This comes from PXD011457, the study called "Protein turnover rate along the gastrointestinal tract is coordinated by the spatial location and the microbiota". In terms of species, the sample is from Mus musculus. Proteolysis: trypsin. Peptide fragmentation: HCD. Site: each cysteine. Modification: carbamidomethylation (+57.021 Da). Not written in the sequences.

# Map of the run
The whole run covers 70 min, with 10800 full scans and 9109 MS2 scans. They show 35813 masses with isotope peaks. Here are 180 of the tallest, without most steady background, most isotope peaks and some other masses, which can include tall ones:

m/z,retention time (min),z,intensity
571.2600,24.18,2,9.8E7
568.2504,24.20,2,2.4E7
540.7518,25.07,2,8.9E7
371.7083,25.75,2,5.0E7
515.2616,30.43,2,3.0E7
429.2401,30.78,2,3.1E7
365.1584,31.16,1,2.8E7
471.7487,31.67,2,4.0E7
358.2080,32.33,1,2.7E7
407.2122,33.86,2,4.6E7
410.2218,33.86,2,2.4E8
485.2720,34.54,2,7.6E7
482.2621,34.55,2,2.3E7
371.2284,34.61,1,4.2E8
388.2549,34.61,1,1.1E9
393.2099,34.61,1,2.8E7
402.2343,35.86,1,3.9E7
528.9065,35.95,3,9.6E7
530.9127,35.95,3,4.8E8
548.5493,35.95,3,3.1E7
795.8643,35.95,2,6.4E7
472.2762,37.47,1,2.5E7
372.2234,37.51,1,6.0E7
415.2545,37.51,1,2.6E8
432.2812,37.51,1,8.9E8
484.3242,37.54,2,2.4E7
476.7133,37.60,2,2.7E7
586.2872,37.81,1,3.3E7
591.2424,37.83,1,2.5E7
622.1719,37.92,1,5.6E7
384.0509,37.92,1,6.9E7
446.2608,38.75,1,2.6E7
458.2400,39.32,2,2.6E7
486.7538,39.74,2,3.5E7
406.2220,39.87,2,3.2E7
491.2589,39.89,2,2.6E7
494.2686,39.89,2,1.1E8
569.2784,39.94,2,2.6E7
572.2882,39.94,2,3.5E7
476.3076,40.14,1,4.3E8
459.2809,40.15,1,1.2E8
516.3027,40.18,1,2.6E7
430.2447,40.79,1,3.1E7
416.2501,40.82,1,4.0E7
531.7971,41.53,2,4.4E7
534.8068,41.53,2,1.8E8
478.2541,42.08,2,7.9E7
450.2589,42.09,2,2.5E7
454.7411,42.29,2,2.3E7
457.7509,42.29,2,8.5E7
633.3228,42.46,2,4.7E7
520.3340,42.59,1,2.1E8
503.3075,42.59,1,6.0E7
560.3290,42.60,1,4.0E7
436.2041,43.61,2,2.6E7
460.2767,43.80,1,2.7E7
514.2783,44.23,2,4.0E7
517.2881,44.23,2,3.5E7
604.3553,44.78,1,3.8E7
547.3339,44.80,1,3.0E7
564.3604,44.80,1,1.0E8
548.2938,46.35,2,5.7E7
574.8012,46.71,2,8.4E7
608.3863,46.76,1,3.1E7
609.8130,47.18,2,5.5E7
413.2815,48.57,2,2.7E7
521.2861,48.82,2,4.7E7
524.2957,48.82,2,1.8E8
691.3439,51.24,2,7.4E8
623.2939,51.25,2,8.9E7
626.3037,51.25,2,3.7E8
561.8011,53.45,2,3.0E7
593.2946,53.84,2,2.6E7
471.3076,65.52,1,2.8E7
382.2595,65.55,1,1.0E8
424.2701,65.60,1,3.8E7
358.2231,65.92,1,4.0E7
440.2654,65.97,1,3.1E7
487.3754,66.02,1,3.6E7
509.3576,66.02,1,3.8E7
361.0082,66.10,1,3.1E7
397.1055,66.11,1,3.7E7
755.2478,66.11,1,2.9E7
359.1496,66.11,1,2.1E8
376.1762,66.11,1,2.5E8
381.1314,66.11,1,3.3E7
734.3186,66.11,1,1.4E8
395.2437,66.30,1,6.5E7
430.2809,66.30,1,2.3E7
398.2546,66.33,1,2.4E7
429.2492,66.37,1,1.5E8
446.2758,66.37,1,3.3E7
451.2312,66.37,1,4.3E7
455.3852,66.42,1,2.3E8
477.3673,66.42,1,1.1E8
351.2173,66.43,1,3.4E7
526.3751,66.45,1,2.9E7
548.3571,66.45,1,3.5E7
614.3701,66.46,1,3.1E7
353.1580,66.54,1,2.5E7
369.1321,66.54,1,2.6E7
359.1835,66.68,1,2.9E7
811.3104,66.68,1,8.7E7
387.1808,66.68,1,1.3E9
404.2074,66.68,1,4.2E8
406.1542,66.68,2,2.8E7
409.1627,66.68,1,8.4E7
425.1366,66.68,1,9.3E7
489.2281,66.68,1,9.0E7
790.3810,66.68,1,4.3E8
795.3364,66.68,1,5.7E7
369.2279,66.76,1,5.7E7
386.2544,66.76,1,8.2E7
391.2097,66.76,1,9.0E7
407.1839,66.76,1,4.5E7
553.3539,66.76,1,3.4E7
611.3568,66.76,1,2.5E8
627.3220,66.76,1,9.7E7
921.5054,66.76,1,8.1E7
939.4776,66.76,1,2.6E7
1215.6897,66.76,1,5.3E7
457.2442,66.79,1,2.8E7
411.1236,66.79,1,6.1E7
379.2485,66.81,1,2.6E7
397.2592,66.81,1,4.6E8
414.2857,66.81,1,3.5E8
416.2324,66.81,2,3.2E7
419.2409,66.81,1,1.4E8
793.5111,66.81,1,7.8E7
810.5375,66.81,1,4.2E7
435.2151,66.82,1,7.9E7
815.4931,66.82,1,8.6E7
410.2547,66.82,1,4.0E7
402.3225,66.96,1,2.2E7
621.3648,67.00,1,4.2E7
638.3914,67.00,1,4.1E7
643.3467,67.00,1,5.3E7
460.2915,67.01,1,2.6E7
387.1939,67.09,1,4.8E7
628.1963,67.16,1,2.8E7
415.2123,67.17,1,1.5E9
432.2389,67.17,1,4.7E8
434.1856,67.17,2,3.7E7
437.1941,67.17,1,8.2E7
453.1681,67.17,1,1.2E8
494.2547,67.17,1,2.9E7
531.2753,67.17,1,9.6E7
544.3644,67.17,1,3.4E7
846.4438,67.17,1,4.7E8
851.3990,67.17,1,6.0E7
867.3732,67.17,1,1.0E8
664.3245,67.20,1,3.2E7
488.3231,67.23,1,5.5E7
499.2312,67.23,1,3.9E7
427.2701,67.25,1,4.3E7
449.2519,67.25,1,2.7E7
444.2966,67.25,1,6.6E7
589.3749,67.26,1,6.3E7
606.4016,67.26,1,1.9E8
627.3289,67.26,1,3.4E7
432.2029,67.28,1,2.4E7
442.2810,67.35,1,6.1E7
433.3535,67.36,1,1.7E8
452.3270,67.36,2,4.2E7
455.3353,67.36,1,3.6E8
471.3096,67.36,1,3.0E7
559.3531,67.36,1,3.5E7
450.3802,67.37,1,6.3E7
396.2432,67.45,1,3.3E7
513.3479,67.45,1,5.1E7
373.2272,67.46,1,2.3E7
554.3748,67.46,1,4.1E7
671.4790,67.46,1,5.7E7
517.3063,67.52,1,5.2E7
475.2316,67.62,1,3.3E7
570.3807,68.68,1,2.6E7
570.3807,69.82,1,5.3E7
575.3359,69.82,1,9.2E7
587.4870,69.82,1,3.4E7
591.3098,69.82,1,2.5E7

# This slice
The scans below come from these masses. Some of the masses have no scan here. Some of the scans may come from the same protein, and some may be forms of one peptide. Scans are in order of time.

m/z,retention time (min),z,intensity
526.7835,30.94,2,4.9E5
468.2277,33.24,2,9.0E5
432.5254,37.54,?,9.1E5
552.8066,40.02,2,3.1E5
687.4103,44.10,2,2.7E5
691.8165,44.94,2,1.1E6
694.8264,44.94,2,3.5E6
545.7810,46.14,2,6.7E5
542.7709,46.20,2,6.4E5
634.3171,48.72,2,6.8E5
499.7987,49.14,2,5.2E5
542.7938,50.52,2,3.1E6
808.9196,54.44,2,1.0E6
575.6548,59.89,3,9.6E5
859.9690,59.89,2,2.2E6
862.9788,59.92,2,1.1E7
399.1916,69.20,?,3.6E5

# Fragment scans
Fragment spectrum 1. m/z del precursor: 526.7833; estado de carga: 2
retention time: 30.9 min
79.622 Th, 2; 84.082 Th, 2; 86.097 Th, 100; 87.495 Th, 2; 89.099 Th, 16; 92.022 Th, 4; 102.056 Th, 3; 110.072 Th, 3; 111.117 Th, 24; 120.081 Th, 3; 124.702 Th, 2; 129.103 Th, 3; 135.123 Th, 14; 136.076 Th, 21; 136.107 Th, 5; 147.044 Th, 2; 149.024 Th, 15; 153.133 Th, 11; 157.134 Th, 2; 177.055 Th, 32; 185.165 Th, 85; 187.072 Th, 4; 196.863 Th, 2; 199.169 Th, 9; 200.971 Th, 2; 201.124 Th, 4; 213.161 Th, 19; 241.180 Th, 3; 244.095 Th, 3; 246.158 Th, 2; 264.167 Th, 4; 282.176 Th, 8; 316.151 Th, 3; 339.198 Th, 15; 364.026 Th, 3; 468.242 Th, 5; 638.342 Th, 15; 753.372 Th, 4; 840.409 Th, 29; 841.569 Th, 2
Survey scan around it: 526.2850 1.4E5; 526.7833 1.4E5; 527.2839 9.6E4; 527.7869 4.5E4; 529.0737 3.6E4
Fragment assignments:
ion	m/z
y1 +K(+6.02)	153.133
y2 +E	282.176
y3 +G	339.198
y4 +E	468.242
y6 +LG	638.342
y7 +D	753.372
y8 +S	840.409
b2 +VL	213.161
y1-H2O	135.123
y1-NH3	136.107
y2-H2O	264.167
a2	185.165
int(GE)	187.072
int(LS)	201.124
int(GEG)	244.095
int(LSD)	316.151
imm(L/I)	86.097
imm(E)	102.056
Sequence: VLSDLGEGEK(+6.02) (99%)
Protein: Plastin-1 (Pls1, Q3V0K9)

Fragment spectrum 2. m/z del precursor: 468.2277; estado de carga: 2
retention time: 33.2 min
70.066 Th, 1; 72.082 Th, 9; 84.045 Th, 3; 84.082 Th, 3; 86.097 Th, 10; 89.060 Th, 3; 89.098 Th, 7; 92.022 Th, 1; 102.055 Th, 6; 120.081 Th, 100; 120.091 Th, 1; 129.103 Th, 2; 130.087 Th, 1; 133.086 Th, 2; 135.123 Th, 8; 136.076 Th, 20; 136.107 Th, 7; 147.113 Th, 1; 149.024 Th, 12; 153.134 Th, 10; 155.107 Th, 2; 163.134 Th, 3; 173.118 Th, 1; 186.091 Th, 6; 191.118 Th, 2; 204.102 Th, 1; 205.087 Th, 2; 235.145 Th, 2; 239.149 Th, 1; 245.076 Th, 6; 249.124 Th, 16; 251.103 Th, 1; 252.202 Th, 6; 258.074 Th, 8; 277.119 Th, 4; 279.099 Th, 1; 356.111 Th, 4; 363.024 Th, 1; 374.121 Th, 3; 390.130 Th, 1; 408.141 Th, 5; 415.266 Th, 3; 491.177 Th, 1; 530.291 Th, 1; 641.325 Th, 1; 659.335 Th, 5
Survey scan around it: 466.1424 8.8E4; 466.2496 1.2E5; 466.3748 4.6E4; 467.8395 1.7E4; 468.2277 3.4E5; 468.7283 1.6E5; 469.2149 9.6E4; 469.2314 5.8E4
Fragment assignments:
ion	m/z
y1 +K(+6.02)	153.134
y2 +V	252.202
y3 +Y	415.266
y4 +D	530.291
y5 +E	659.335
b2 +FE	277.119
y1-H2O	135.123
y1-NH3	136.107
y5-H2O	641.325
a2	249.124
int(ED)	245.076
int(DY-CO)	251.103
int(DY)	279.099
int(EED-H2O)	356.111
int(EED)	374.121
int(EDY-H2O)	390.130
int(EDY)	408.141
imm(V)	72.082
imm(E-H2O)	84.045
imm(E)	102.055
imm(F)	120.081
imm(Y)	136.076
Sequence: FEEDYVK(+6.02) (99%)
Protein: Sulfotransferase 1 family member D1 (Sult1d1, Q3UZZ6)

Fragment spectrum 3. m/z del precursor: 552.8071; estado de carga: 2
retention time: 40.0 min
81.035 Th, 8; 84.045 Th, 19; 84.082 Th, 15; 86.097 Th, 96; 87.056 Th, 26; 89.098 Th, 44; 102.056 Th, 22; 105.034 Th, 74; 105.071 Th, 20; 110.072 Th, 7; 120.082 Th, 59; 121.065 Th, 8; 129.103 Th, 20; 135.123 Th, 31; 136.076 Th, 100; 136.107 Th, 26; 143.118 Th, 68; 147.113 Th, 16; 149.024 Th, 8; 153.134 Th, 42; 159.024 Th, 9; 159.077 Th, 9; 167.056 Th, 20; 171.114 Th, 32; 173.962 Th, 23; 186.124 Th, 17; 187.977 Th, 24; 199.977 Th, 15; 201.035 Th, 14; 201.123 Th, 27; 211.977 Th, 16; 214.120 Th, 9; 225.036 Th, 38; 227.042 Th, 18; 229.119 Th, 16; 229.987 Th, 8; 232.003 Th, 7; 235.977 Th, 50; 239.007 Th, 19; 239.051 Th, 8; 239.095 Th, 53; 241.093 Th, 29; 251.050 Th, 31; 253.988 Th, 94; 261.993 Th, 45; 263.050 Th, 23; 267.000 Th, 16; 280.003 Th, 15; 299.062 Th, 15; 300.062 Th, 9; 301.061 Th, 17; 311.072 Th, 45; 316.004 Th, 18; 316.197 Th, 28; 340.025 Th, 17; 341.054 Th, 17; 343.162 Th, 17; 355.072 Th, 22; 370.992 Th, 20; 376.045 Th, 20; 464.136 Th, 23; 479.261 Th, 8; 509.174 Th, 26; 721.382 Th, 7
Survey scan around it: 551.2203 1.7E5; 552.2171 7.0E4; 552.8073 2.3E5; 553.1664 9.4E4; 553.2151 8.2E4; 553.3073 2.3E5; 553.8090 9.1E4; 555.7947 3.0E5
Fragment assignments:
ion	m/z
y1 +K(+6.02)	153.134
y2 +Y	316.197
y3 +Y	479.261
y5 +EL	721.382
b2 +VA	171.114
y1-H2O	135.123
y1-NH3	136.107
a2	143.118
int(NVE)	343.162
imm(E-H2O)	84.045
imm(L/I)	86.097
imm(N)	87.056
imm(E)	102.056
imm(Y)	136.076
Sequence: VANVELYYK(+6.02) (65%)
Protein: Clathrin heavy chain 1 (Cltc, Q68FD5), if the peptide is right

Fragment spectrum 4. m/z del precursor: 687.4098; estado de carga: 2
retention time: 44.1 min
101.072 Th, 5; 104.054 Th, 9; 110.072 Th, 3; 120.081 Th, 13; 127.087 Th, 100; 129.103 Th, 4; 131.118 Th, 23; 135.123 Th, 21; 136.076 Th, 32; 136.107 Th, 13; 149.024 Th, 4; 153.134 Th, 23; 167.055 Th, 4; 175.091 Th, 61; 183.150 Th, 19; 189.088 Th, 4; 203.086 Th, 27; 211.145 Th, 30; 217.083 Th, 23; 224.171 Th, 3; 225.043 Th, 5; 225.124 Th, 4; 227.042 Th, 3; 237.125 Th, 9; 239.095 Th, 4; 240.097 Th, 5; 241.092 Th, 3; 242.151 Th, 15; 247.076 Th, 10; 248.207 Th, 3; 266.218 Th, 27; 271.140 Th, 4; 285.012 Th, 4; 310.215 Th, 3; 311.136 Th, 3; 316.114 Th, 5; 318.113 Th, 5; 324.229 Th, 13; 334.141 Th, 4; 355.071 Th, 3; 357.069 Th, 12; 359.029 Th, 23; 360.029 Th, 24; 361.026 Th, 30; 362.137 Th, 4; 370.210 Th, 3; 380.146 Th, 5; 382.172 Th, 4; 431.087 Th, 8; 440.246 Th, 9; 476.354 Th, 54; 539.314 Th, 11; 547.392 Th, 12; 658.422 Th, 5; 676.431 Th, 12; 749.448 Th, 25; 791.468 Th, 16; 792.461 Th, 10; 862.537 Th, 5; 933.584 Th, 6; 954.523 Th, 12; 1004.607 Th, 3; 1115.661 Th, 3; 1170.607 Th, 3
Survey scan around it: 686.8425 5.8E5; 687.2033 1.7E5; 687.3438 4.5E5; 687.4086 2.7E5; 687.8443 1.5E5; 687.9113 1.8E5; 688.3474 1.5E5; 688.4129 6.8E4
Fragment assignments:
ion	m/z
y1 +K(+6.02)	153.134
y2 +A	224.171
y4 +SE	440.246
y5 +V	539.314
y7 +PI	749.448
y8 +L	862.537
y10 +AA	1004.607
b2 +LQ	242.151
b3 +Q	370.210
y1-H2O	135.123
y1-NH3	136.107
b2-NH3	225.124
imm(Q)	101.072
Sequence: LQQAALPIVSEAK(+6.02) (90%)
Protein: Chymotrypsinogen B (Ctrb1, Q9CR35)

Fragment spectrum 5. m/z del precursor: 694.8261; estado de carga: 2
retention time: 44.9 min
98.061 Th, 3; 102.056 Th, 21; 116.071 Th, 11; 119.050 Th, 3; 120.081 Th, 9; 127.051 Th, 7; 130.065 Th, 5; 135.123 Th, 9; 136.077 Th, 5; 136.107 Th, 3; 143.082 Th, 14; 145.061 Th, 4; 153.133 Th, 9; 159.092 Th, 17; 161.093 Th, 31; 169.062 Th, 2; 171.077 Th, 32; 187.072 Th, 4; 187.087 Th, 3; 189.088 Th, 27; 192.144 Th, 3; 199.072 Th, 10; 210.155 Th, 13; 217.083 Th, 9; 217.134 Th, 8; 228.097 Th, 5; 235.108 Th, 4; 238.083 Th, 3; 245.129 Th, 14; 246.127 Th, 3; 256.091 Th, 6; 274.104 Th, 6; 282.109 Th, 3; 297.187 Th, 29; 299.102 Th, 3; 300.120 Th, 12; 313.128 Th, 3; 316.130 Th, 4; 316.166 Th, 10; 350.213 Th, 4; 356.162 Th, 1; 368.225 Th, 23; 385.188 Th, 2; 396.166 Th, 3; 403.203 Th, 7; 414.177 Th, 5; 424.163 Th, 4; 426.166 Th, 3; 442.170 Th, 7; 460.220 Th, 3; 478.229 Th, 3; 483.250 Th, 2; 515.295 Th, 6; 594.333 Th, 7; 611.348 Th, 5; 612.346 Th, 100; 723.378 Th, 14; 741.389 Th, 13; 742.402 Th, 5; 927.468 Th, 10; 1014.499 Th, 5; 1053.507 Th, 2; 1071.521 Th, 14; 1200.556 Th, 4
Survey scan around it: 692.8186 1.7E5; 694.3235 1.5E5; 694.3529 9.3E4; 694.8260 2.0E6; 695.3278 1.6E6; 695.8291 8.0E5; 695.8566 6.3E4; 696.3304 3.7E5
Fragment assignments:
ion	m/z
y1 +K(+6.02)	153.133
y2 +G	210.155
y3 +S	297.187
y4 +A	368.225
y5 +F	515.295
y6 +P	612.346
y7 +E	741.389
y8 +W	927.468
y9 +S	1014.499
y10 +G	1071.521
y11 +E	1200.556
b2 +TS	189.088
y1-H2O	135.123
y1-NH3	136.107
y2-H2O	192.144
y4-H2O	350.213
y6-H2O	594.333
y7-H2O	723.378
y10-H2O	1053.507
b2-H2O	171.077
b3-H2O	300.120
a2	161.093
int(GS-H2O)	127.051
int(GS)	145.061
int(EG-H2O)	169.062
int(EG)	187.072
int(SE-H2O)	199.072
int(SE)	217.083
int(PF-CO)	217.134
int(PF)	245.129
int(SEG-H2O)	256.091
int(SEG)	274.104
int(WE)	316.130
int(PFA)	316.166
int(PFASG)	460.220
imm(E)	102.056
imm(F)	120.081
imm(W)	159.092
Sequence: TSEGSWEPFASGK(+6.02) (99%)
Protein: Transthyretin (Ttr, P07309)

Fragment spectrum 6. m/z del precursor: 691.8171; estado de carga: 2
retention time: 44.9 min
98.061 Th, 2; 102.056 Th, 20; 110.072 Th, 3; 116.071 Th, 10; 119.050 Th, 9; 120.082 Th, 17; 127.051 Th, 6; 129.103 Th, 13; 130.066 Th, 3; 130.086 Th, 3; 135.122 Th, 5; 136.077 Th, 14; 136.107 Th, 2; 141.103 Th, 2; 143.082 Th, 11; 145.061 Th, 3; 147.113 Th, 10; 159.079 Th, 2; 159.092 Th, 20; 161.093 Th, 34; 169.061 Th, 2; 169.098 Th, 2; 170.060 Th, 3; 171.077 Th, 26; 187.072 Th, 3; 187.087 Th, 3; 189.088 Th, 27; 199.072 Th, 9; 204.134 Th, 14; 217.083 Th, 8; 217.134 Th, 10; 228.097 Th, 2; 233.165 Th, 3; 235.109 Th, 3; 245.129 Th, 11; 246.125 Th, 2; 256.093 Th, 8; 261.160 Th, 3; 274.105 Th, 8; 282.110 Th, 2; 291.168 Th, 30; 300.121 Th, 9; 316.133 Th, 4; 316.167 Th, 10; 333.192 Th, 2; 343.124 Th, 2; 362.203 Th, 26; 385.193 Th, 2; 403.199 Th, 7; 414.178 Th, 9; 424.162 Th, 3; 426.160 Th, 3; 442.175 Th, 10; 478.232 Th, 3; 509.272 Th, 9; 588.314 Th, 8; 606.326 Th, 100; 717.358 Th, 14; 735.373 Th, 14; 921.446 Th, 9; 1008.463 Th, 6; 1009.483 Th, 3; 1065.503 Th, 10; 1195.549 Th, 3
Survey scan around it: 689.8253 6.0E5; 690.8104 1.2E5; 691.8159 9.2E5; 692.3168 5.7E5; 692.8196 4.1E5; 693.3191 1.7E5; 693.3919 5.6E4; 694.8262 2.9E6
Compared with scan 5, this peptide measures about 6.02 Da lighter. The peaks in common include that scan's b2. Moved by the same mass: that scan's y1 to 147.113, y2 to 204.134, y3 to 291.168, y4 to 362.203, y5 to 509.272.
Fragment assignments:
ion	m/z
y1 +K	147.113
y2 +G	204.134
y3 +S	291.168
y4 +A	362.203
y5 +F	509.272
y6 +P	606.326
y7 +E	735.373
y8 +W	921.446
y10 +GS	1065.503
b2 +TS	189.088
y1-H2O	129.103
y1-NH3	130.086
y6-H2O	588.314
y7-H2O	717.358
b2-H2O	171.077
b3-H2O	300.121
a2	161.093
int(GS-H2O)	127.051
int(GS)	145.061
int(EG-H2O)	169.061
int(EG)	187.072
int(SE-H2O)	199.072
int(SE)	217.083
int(PF-CO)	217.134
int(PF)	245.129
int(SEG-H2O)	256.093
int(SEG)	274.105
int(PFA)	316.167
int(PFAS)	403.199
imm(E)	102.056
imm(F)	120.082
imm(W)	159.092
Sequence: TSEGSWEPFASGK (99%)
Protein: Transthyretin (Ttr, P07309)

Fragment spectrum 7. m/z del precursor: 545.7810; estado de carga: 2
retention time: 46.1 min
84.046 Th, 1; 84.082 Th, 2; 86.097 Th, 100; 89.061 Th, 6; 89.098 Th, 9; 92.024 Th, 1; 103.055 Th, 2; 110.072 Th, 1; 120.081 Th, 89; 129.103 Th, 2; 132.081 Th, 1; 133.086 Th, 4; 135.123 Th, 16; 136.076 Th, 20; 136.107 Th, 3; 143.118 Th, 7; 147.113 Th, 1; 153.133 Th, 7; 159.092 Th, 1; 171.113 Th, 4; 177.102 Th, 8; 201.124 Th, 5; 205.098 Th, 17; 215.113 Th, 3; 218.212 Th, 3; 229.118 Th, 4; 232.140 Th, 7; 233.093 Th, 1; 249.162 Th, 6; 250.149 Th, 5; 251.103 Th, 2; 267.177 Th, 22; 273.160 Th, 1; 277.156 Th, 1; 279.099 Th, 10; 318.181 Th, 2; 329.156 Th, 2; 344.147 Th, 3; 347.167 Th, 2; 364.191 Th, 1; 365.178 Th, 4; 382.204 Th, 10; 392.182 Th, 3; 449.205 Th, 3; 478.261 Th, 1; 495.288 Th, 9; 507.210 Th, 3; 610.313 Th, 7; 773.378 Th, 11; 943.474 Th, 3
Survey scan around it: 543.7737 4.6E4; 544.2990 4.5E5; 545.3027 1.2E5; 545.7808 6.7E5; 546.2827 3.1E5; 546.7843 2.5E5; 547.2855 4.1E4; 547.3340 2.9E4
Fragment assignments:
ion	m/z
y1 +K(+6.02)	153.133
y2 +N	267.177
y3 +D	382.204
y4 +I	495.288
y5 +D	610.313
y6 +Y	773.378
b2 +FG	205.098
b3 +I	318.181
y1-H2O	135.123
y1-NH3	136.107
y2-NH3	250.149
y3-H2O	364.191
y3-NH3	365.178
y4-NH3	478.261
a2	177.102
int(GI-CO)	143.118
int(GI)	171.113
int(DI-CO)	201.124
int(DI)	229.118
int(IY-CO)	249.162
int(YD-CO)	251.103
int(IY)	277.156
int(YD)	279.099
int(DID)	344.147
int(IYD)	392.182
int(GIYD)	449.205
int(YDID)	507.210
imm(L/I)	86.097
imm(F)	120.081
imm(Y)	136.076
Sequence: FGIYDIDNK(+6.02) (99%)
Protein: Copine-3 (Cpne3, Q8BT60) (or a close relative)

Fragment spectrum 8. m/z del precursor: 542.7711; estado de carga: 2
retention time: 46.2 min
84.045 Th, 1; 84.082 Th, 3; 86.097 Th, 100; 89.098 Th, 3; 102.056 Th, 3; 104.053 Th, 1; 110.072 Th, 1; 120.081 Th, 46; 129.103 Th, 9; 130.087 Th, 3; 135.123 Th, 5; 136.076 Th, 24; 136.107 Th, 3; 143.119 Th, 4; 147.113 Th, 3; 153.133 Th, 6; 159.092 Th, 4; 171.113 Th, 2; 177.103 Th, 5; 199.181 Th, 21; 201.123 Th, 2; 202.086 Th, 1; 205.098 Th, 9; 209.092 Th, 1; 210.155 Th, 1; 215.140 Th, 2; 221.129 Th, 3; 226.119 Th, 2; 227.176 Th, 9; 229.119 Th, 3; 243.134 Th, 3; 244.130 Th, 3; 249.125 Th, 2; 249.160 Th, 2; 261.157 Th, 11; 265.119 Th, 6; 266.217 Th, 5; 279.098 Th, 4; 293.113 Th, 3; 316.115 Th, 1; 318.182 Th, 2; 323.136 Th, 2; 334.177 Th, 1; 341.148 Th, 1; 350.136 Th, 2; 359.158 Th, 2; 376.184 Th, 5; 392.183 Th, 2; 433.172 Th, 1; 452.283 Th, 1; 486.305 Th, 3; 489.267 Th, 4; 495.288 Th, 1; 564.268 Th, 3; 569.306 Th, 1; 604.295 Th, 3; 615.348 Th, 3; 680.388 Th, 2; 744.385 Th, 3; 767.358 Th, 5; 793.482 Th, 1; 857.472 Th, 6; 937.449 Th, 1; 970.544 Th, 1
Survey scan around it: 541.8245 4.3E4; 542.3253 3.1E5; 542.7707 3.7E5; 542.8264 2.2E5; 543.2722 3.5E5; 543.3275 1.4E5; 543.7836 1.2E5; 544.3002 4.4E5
Against scan 7, the neutral mass is about 6.02 Da lighter. The peaks in common include scan 7's b2 and b3. Moved by the same mass: that scan's y1 to 147.113, y2 to 261.157, y3 to 376.184, y4 to 489.267, y5 to 604.295.
Fragment assignments:
ion	m/z
y1 +K	147.113
y2 +N	261.157
y3 +D	376.184
y4 +I	489.267
y5 +D	604.295
y6 +Y	767.358
b2 +FG	205.098
b3 +I	318.182
y1-H2O	129.103
y1-NH3	130.087
y2-NH3	244.130
y3-NH3	359.158
a2	177.103
int(GI-CO)	143.119
int(GI)	171.113
int(DI-CO)	201.123
int(DI)	229.119
int(YD)	279.098
int(GIY)	334.177
int(IYD)	392.183
imm(K-NH3)	84.082
imm(L/I)	86.097
imm(F)	120.081
imm(Y)	136.076
Sequence: FGIYDIDNK (99%)
Protein: Copine-3 (Cpne3, Q8BT60) (or a close relative)

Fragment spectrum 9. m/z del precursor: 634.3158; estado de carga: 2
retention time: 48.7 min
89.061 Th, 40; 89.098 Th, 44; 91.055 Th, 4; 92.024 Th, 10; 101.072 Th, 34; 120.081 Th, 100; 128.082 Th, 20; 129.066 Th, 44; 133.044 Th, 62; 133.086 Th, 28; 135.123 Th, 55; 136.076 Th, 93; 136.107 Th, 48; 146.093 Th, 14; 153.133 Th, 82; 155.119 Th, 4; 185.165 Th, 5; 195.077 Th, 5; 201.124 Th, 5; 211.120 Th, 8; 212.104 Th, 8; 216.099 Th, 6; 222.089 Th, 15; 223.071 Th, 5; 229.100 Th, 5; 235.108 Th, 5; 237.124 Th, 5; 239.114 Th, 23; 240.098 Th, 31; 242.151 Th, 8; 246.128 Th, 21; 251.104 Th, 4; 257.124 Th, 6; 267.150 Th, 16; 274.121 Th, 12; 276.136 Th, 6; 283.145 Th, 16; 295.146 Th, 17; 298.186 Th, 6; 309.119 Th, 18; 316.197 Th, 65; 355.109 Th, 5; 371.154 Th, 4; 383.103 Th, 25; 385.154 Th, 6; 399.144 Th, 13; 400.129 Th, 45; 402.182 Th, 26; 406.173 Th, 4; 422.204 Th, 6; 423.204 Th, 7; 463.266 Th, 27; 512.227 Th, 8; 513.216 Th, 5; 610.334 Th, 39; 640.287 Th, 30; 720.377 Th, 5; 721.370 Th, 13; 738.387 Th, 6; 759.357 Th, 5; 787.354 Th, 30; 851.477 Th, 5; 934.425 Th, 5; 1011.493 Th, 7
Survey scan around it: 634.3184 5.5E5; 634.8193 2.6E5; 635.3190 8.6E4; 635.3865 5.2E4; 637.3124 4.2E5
Fragment assignments:
ion	m/z
y1 +K(+6.02)	153.133
y2 +Y	316.197
y3 +F	463.266
y4 +F	610.334
y5 +Q	738.387
y6 +L	851.477
b2 +QQ	257.124
y1-H2O	135.123
y1-NH3	136.107
y2-H2O	298.186
y5-NH3	721.370
b2-H2O	239.114
b2-NH3	240.098
b3-H2O	399.144
b3-NH3	400.129
b4-H2O	512.227
b4-NH3	513.216
b5-H2O	640.287
b6-H2O	787.354
b7-H2O	934.425
a1	101.072
int(LQ)	242.151
int(CL-CO)	246.128
int(FF-CO)	267.150
int(CL)	274.121
int(QF)	276.136
int(FF)	295.146
int(QCL)	402.182
int(QFF)	423.204
imm(F)	120.081
imm(C(cam))	133.044
imm(Y)	136.076
Sequence: QQCLQFFYK(+6.02) (99%)
Protein: Meprin A subunit alpha (Mep1a, P28825)

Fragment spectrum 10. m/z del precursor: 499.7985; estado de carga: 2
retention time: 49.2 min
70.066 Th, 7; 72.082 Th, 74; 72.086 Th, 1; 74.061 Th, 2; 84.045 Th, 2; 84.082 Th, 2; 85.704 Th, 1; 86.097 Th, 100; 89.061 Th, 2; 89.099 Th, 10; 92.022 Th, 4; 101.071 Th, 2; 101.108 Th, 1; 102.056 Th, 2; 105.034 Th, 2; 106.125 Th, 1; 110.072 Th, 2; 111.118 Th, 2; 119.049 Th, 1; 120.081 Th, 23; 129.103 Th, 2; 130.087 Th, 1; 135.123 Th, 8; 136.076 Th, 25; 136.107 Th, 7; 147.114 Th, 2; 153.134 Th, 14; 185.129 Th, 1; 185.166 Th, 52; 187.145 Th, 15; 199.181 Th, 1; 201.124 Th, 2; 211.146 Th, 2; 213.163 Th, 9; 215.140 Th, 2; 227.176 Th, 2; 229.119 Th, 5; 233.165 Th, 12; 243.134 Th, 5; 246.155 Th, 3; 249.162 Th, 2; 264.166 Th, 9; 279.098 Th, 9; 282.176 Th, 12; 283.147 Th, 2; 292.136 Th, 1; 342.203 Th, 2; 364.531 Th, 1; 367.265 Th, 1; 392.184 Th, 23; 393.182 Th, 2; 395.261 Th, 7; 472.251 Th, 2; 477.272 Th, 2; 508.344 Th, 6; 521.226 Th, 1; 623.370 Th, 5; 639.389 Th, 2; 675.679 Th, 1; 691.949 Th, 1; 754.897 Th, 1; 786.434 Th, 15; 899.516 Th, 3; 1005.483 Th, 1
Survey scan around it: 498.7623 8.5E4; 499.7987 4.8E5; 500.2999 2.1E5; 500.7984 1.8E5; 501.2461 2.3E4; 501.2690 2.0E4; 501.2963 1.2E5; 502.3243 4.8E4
Fragment assignments:
ion	m/z
y1 +K(+6.02)	153.134
y2 +E	282.176
y3 +L	395.261
y4 +L	508.344
y6 +DY	786.434
b2 +IV	213.163
y1-H2O	135.123
y1-NH3	136.107
y2-H2O	264.166
a2	185.166
int(LL-CO)	199.181
int(LE-CO)	215.140
int(LL)	227.176
int(LE)	243.134
int(DY)	279.098
int(DYL)	392.184
imm(V)	72.082
imm(E-H2O)	84.045
imm(L/I)	86.097
imm(E)	102.056
imm(Y)	136.076
Sequence: IVDYLLEK(+6.02) (50%); or LVDYILEK(+6.02) (50%)
Mass alone cannot separate the I and L versions.
Protein: Unconventional myosin-X (Myo10, F8VQB6) (or a close relative)

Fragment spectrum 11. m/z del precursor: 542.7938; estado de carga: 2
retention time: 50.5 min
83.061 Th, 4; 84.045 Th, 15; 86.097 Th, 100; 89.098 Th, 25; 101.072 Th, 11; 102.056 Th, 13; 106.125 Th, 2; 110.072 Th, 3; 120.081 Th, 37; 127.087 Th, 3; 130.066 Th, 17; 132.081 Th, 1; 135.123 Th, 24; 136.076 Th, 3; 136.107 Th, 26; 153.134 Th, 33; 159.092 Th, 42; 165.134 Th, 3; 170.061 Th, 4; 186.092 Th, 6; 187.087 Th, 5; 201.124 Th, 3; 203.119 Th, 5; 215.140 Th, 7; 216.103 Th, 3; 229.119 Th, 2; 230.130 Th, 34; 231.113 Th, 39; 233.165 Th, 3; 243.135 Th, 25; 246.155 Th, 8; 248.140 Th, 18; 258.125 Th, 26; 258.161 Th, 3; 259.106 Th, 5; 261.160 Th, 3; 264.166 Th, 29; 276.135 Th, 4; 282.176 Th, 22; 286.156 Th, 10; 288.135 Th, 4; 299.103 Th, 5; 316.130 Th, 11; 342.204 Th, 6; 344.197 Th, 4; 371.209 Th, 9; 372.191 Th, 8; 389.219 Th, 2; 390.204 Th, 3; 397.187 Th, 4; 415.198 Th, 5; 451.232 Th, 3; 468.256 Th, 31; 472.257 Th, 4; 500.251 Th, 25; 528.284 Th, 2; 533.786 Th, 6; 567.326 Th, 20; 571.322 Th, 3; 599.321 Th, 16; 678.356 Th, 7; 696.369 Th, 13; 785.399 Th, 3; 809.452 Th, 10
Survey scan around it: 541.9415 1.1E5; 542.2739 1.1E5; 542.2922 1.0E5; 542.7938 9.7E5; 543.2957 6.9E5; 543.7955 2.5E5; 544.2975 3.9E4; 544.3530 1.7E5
Fragment assignments:
ion	m/z
y1 +K(+6.02)	153.134
y2 +E	282.176
y3 +W	468.256
y4 +V	567.326
y5 +E	696.369
y6 +L	809.452
b2 +QF	276.135
b3 +L	389.219
y1-H2O	135.123
y1-NH3	136.107
y2-H2O	264.166
y3-NH3	451.232
y5-H2O	678.356
b2-H2O	258.125
b2-NH3	259.106
b3-H2O	371.209
b3-NH3	372.191
b4-H2O	500.251
b5-H2O	599.321
b6-H2O	785.399
a1	101.072
a2	248.140
p-H2O^2	533.786
int(EV-CO)	201.124
int(LE-CO)	215.140
int(EV)	229.119
int(FL-CO)	233.165
int(LE)	243.135
int(VW-CO)	258.161
int(FL)	261.160
int(VW)	286.156
int(WE-CO)	288.135
int(WE)	316.130
int(LEV)	342.204
int(FLE)	390.204
int(EVW-H2O)	397.187
int(EVW)	415.198
int(LEVW)	528.284
imm(E-H2O)	84.045
imm(L/I)	86.097
imm(E)	102.056
imm(F)	120.081
imm(W)	159.092
Sequence: QFLEVWEK(+6.02) (99%)
Protein: Acylamino-acid-releasing enzyme (Apeh, Q8R146)

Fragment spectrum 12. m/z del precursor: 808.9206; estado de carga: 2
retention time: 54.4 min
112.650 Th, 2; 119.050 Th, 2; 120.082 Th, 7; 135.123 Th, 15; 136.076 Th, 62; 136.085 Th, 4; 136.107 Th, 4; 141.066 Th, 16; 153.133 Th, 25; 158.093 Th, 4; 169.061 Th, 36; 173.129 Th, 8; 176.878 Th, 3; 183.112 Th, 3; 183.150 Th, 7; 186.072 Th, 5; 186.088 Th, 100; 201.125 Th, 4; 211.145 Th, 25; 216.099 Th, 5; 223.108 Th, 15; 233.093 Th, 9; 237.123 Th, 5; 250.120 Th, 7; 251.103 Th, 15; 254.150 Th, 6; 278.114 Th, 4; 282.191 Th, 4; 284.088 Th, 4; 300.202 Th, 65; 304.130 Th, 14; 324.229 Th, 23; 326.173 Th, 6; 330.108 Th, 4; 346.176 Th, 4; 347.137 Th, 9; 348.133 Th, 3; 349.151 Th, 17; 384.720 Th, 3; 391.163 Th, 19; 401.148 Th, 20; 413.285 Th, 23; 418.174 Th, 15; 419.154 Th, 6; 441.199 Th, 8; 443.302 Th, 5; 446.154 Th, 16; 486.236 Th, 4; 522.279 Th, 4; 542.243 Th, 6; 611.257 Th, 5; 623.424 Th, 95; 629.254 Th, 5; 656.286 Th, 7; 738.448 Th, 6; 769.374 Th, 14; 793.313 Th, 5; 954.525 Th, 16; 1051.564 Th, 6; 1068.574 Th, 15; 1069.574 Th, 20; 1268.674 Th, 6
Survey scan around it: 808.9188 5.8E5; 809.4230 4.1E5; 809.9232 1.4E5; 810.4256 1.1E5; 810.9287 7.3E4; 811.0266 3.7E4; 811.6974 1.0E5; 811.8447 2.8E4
Fragment assignments:
ion	m/z
y1 +K(+6.02)	153.133
y2 +F	300.202
y3 +I	413.285
y5 +PL	623.424
y6 +D	738.448
y8 +TD	954.525
y9 +N	1068.574
y11 +SL	1268.674
b2 +AN	186.088
b3 +Y	349.151
y1-H2O	135.123
y1-NH3	136.107
y2-H2O	282.191
b2-NH3	169.061
b4-H2O	418.174
b4-NH3	419.154
a2	158.093
int(SL-CO)	173.129
int(SL-H2O)	183.112
int(PL-CO)	183.150
int(SL)	201.125
int(PL)	211.145
int(NT)	216.099
int(YS-CO)	223.108
int(YS-H2O)	233.093
int(NY-CO)	250.120
int(YS)	251.103
int(NY)	278.114
int(PLI)	324.229
int(DPL)	326.173
int(DDPL)	441.199
int(NTDD)	446.154
imm(F)	120.082
imm(Y)	136.076
Sequence: ANYSLNTDDPLIFK(+6.02) (99%)
Protein: Adenosine deaminase (Ada, P03958)

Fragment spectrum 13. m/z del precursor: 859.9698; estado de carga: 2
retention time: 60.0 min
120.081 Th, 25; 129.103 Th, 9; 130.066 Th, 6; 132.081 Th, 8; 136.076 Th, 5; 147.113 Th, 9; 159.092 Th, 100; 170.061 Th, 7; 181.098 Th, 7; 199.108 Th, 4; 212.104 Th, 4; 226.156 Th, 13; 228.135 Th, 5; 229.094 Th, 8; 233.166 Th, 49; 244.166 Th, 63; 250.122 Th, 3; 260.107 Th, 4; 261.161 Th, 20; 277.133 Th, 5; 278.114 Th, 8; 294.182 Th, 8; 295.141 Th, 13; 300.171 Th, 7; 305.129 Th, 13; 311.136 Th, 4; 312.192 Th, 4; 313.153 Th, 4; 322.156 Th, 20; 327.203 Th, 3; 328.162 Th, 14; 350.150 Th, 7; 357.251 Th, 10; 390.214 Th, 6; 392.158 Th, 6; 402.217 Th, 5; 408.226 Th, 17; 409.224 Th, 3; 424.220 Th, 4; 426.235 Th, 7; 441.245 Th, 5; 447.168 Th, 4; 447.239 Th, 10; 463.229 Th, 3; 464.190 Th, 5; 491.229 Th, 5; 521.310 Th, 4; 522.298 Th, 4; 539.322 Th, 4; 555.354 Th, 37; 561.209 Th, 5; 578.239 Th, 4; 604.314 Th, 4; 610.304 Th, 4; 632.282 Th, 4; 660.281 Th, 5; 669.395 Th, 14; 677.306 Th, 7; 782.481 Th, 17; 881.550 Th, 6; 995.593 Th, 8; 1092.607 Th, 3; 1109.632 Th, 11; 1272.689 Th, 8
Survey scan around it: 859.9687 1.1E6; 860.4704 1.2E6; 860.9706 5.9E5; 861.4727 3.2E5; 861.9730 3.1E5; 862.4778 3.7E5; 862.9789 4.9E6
Fragment assignments:
ion	m/z
y1 +K	147.113
y2 +P	244.166
y3 +L	357.251
y5 +PT	555.354
y6 +N	669.395
y7 +I	782.481
y8 +V	881.550
y9 +N	995.593
y10 +N	1109.632
y11 +Y	1272.689
b2 +FI	261.161
b3 +W	447.239
b4 +Y	610.304
y1-H2O	129.103
y2-H2O	226.156
y10-NH3	1092.607
a2	233.166
int(PT-H2O)	181.098
int(PT)	199.108
int(NP)	212.104
int(IN)	228.135
int(NN)	229.094
int(YN)	278.114
int(PTL-H2O)	294.182
int(NPT-H2O)	295.141
int(IW)	300.171
int(PTL)	312.192
int(NPT)	313.153
int(WY-CO)	322.156
int(NVI)	327.203
int(NNV)	328.162
int(WY)	350.150
int(YNN)	392.158
int(INPT)	426.235
int(NNVI)	441.245
int(YNNV)	491.229
int(WYNN)	578.239
imm(F)	120.081
imm(Y)	136.076
imm(W)	159.092
Sequence: FIWYNNVINPTLPK (99%)
Protein: Pancreatic triacylglycerol lipase (Pnlip, Q6P8U6)

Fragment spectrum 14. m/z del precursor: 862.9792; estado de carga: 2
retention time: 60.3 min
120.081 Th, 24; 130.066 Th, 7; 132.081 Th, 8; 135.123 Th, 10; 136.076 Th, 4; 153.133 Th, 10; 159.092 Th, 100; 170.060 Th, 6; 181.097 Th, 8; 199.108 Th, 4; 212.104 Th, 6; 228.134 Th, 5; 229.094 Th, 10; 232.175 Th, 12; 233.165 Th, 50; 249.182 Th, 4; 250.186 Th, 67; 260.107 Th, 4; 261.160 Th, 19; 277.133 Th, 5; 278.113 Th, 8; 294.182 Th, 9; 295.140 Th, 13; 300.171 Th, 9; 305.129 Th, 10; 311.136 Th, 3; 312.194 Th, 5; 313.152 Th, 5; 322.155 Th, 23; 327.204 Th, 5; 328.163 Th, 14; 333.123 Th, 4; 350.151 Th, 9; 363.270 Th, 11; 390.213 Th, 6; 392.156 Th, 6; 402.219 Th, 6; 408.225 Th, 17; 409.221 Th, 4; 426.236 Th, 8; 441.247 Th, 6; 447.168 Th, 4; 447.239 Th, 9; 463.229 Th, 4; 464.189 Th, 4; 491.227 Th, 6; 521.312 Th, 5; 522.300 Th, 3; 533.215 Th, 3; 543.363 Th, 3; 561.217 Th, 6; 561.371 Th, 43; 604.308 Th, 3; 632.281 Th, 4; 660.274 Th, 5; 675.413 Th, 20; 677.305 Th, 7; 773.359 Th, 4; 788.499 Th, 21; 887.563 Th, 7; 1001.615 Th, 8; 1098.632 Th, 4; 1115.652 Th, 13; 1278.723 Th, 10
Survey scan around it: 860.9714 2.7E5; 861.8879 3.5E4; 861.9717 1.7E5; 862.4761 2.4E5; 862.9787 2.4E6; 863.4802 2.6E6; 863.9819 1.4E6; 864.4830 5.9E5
Relative to scan 13, the neutral mass is about 6.02 Da heavier. Recurring here: that scan's b2 and b3. Shifted by that mass: that scan's y1 to 153.133, y2 to 250.186, y3 to 363.270, y5 to 561.371, y6 to 675.413.
Fragment assignments:
ion	m/z
y1 +K(+6.02)	153.133
y2 +P	250.186
y3 +L	363.270
y5 +PT	561.371
y6 +N	675.413
y7 +I	788.499
y8 +V	887.563
y9 +N	1001.615
y10 +N	1115.652
y11 +Y	1278.723
b2 +FI	261.160
b3 +W	447.239
y1-H2O	135.123
y2-H2O	232.175
y5-H2O	543.363
y10-NH3	1098.632
a2	233.165
int(PT-H2O)	181.097
int(PT)	199.108
int(NP)	212.104
int(IN)	228.134
int(NN)	229.094
int(YN)	278.113
int(PTL-H2O)	294.182
int(NPT-H2O)	295.140
int(IW)	300.171
int(PTL)	312.194
int(NPT)	313.152
int(WY-CO)	322.155
int(NVI)	327.204
int(NNV)	328.163
int(WY)	350.151
int(YNN)	392.156
int(INPT)	426.236
int(NNVI)	441.247
int(YNNV)	491.227
imm(F)	120.081
imm(Y)	136.076
imm(W)	159.092
Sequence: FIWYNNVINPTLPK(+6.02) (99%)
Protein: Pancreatic triacylglycerol lipase (Pnlip, Q6P8U6)

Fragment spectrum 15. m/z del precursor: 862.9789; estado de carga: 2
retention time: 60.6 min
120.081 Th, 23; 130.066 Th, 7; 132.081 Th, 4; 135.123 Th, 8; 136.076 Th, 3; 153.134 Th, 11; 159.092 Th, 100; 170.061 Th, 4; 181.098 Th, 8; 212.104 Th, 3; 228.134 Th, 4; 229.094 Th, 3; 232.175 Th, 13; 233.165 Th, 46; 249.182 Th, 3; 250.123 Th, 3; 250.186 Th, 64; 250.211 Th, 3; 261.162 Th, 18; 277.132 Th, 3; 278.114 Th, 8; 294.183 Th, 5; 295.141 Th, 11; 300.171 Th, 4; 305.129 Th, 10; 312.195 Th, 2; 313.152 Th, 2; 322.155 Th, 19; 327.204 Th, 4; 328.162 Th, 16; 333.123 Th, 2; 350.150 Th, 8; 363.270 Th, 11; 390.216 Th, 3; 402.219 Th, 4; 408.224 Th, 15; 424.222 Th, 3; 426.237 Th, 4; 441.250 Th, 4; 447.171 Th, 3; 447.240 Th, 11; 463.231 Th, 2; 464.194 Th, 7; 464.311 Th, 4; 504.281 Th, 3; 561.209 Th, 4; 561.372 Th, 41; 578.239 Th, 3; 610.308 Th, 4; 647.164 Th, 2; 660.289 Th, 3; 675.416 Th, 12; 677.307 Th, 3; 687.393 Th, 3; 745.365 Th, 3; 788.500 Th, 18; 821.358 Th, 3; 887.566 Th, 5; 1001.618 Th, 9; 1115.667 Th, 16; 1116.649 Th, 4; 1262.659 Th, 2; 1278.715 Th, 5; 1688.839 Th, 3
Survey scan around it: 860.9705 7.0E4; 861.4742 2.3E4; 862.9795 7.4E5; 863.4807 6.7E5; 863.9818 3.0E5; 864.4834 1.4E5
Same precursor as scan 14 and at about the same time. Recurring here: scan 14's y3, y5, y6, y7, y8, y9, y10 and y11.
Fragment assignments:
ion	m/z
y1 +K(+6.02)	153.134
y2 +P	250.186
y3 +L	363.270
y4 +T	464.311
y5 +P	561.372
y6 +N	675.416
y7 +I	788.500
y8 +V	887.566
y9 +N	1001.618
y10 +N	1115.667
y11 +Y	1278.715
b2 +FI	261.162
b3 +W	447.240
b4 +Y	610.308
y1-H2O	135.123
y2-H2O	232.175
b6-NH3	821.358
a2	233.165
int(NP)	212.104
int(IN)	228.134
int(NN)	229.094
int(YN)	278.114
int(PTL-H2O)	294.183
int(NPT-H2O)	295.141
int(IW)	300.171
int(PTL)	312.195
int(NPT)	313.152
int(WY-CO)	322.155
int(NVI)	327.204
int(NNV)	328.162
int(WY)	350.150
int(INPT)	426.237
int(NNVI)	441.250
int(WYN)	464.194
int(WYNN)	578.239
imm(F)	120.081
imm(Y)	136.076
imm(W)	159.092
Sequence: FIWYNNVINPTLPK(+6.02) (99%)
Protein: Pancreatic triacylglycerol lipase (Pnlip, Q6P8U6)

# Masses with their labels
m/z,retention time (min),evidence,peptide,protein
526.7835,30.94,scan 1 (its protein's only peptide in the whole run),VLSDLGEGEK(+6.02),Pls1 (rests on one peptide)
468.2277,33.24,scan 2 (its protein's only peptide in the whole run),FEEDYVK(+6.02),Sult1d1 (rests on one peptide)
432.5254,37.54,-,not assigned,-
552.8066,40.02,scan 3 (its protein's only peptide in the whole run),VANVELYYK(+6.02) (uncertain),"Cltc, if the peptide is right (rests on one peptide)"
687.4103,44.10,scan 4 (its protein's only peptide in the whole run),LQQAALPIVSEAK(+6.02),Ctrb1 (rests on one peptide)
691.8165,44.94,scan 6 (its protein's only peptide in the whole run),TSEGSWEPFASGK,Ttr (rests on one peptide)
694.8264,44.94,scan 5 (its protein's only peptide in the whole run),TSEGSWEPFASGK(+6.02),Ttr (rests on one peptide)
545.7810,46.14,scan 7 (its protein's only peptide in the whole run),FGIYDIDNK(+6.02),Cpne3 (or a close relative) (rests on one peptide)
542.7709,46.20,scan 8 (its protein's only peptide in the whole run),FGIYDIDNK,Cpne3 (or a close relative) (rests on one peptide)
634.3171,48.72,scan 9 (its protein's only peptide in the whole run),QQCLQFFYK(+6.02),Mep1a (rests on one peptide)
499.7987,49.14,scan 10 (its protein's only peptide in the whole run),IVDYLLEK(+6.02) (I or L uncertain),Myo10 (or a close relative) (rests on one peptide)
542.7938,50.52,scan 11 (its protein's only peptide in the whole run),QFLEVWEK(+6.02),Apeh (rests on one peptide)
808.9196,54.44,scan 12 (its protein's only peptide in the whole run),ANYSLNTDDPLIFK(+6.02),Ada (rests on one peptide)
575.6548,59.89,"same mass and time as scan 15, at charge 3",FIWYNNVINPTLPK(+6.02),Pnlip
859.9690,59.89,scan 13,FIWYNNVINPTLPK,Pnlip
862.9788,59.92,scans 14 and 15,FIWYNNVINPTLPK(+6.02),Pnlip
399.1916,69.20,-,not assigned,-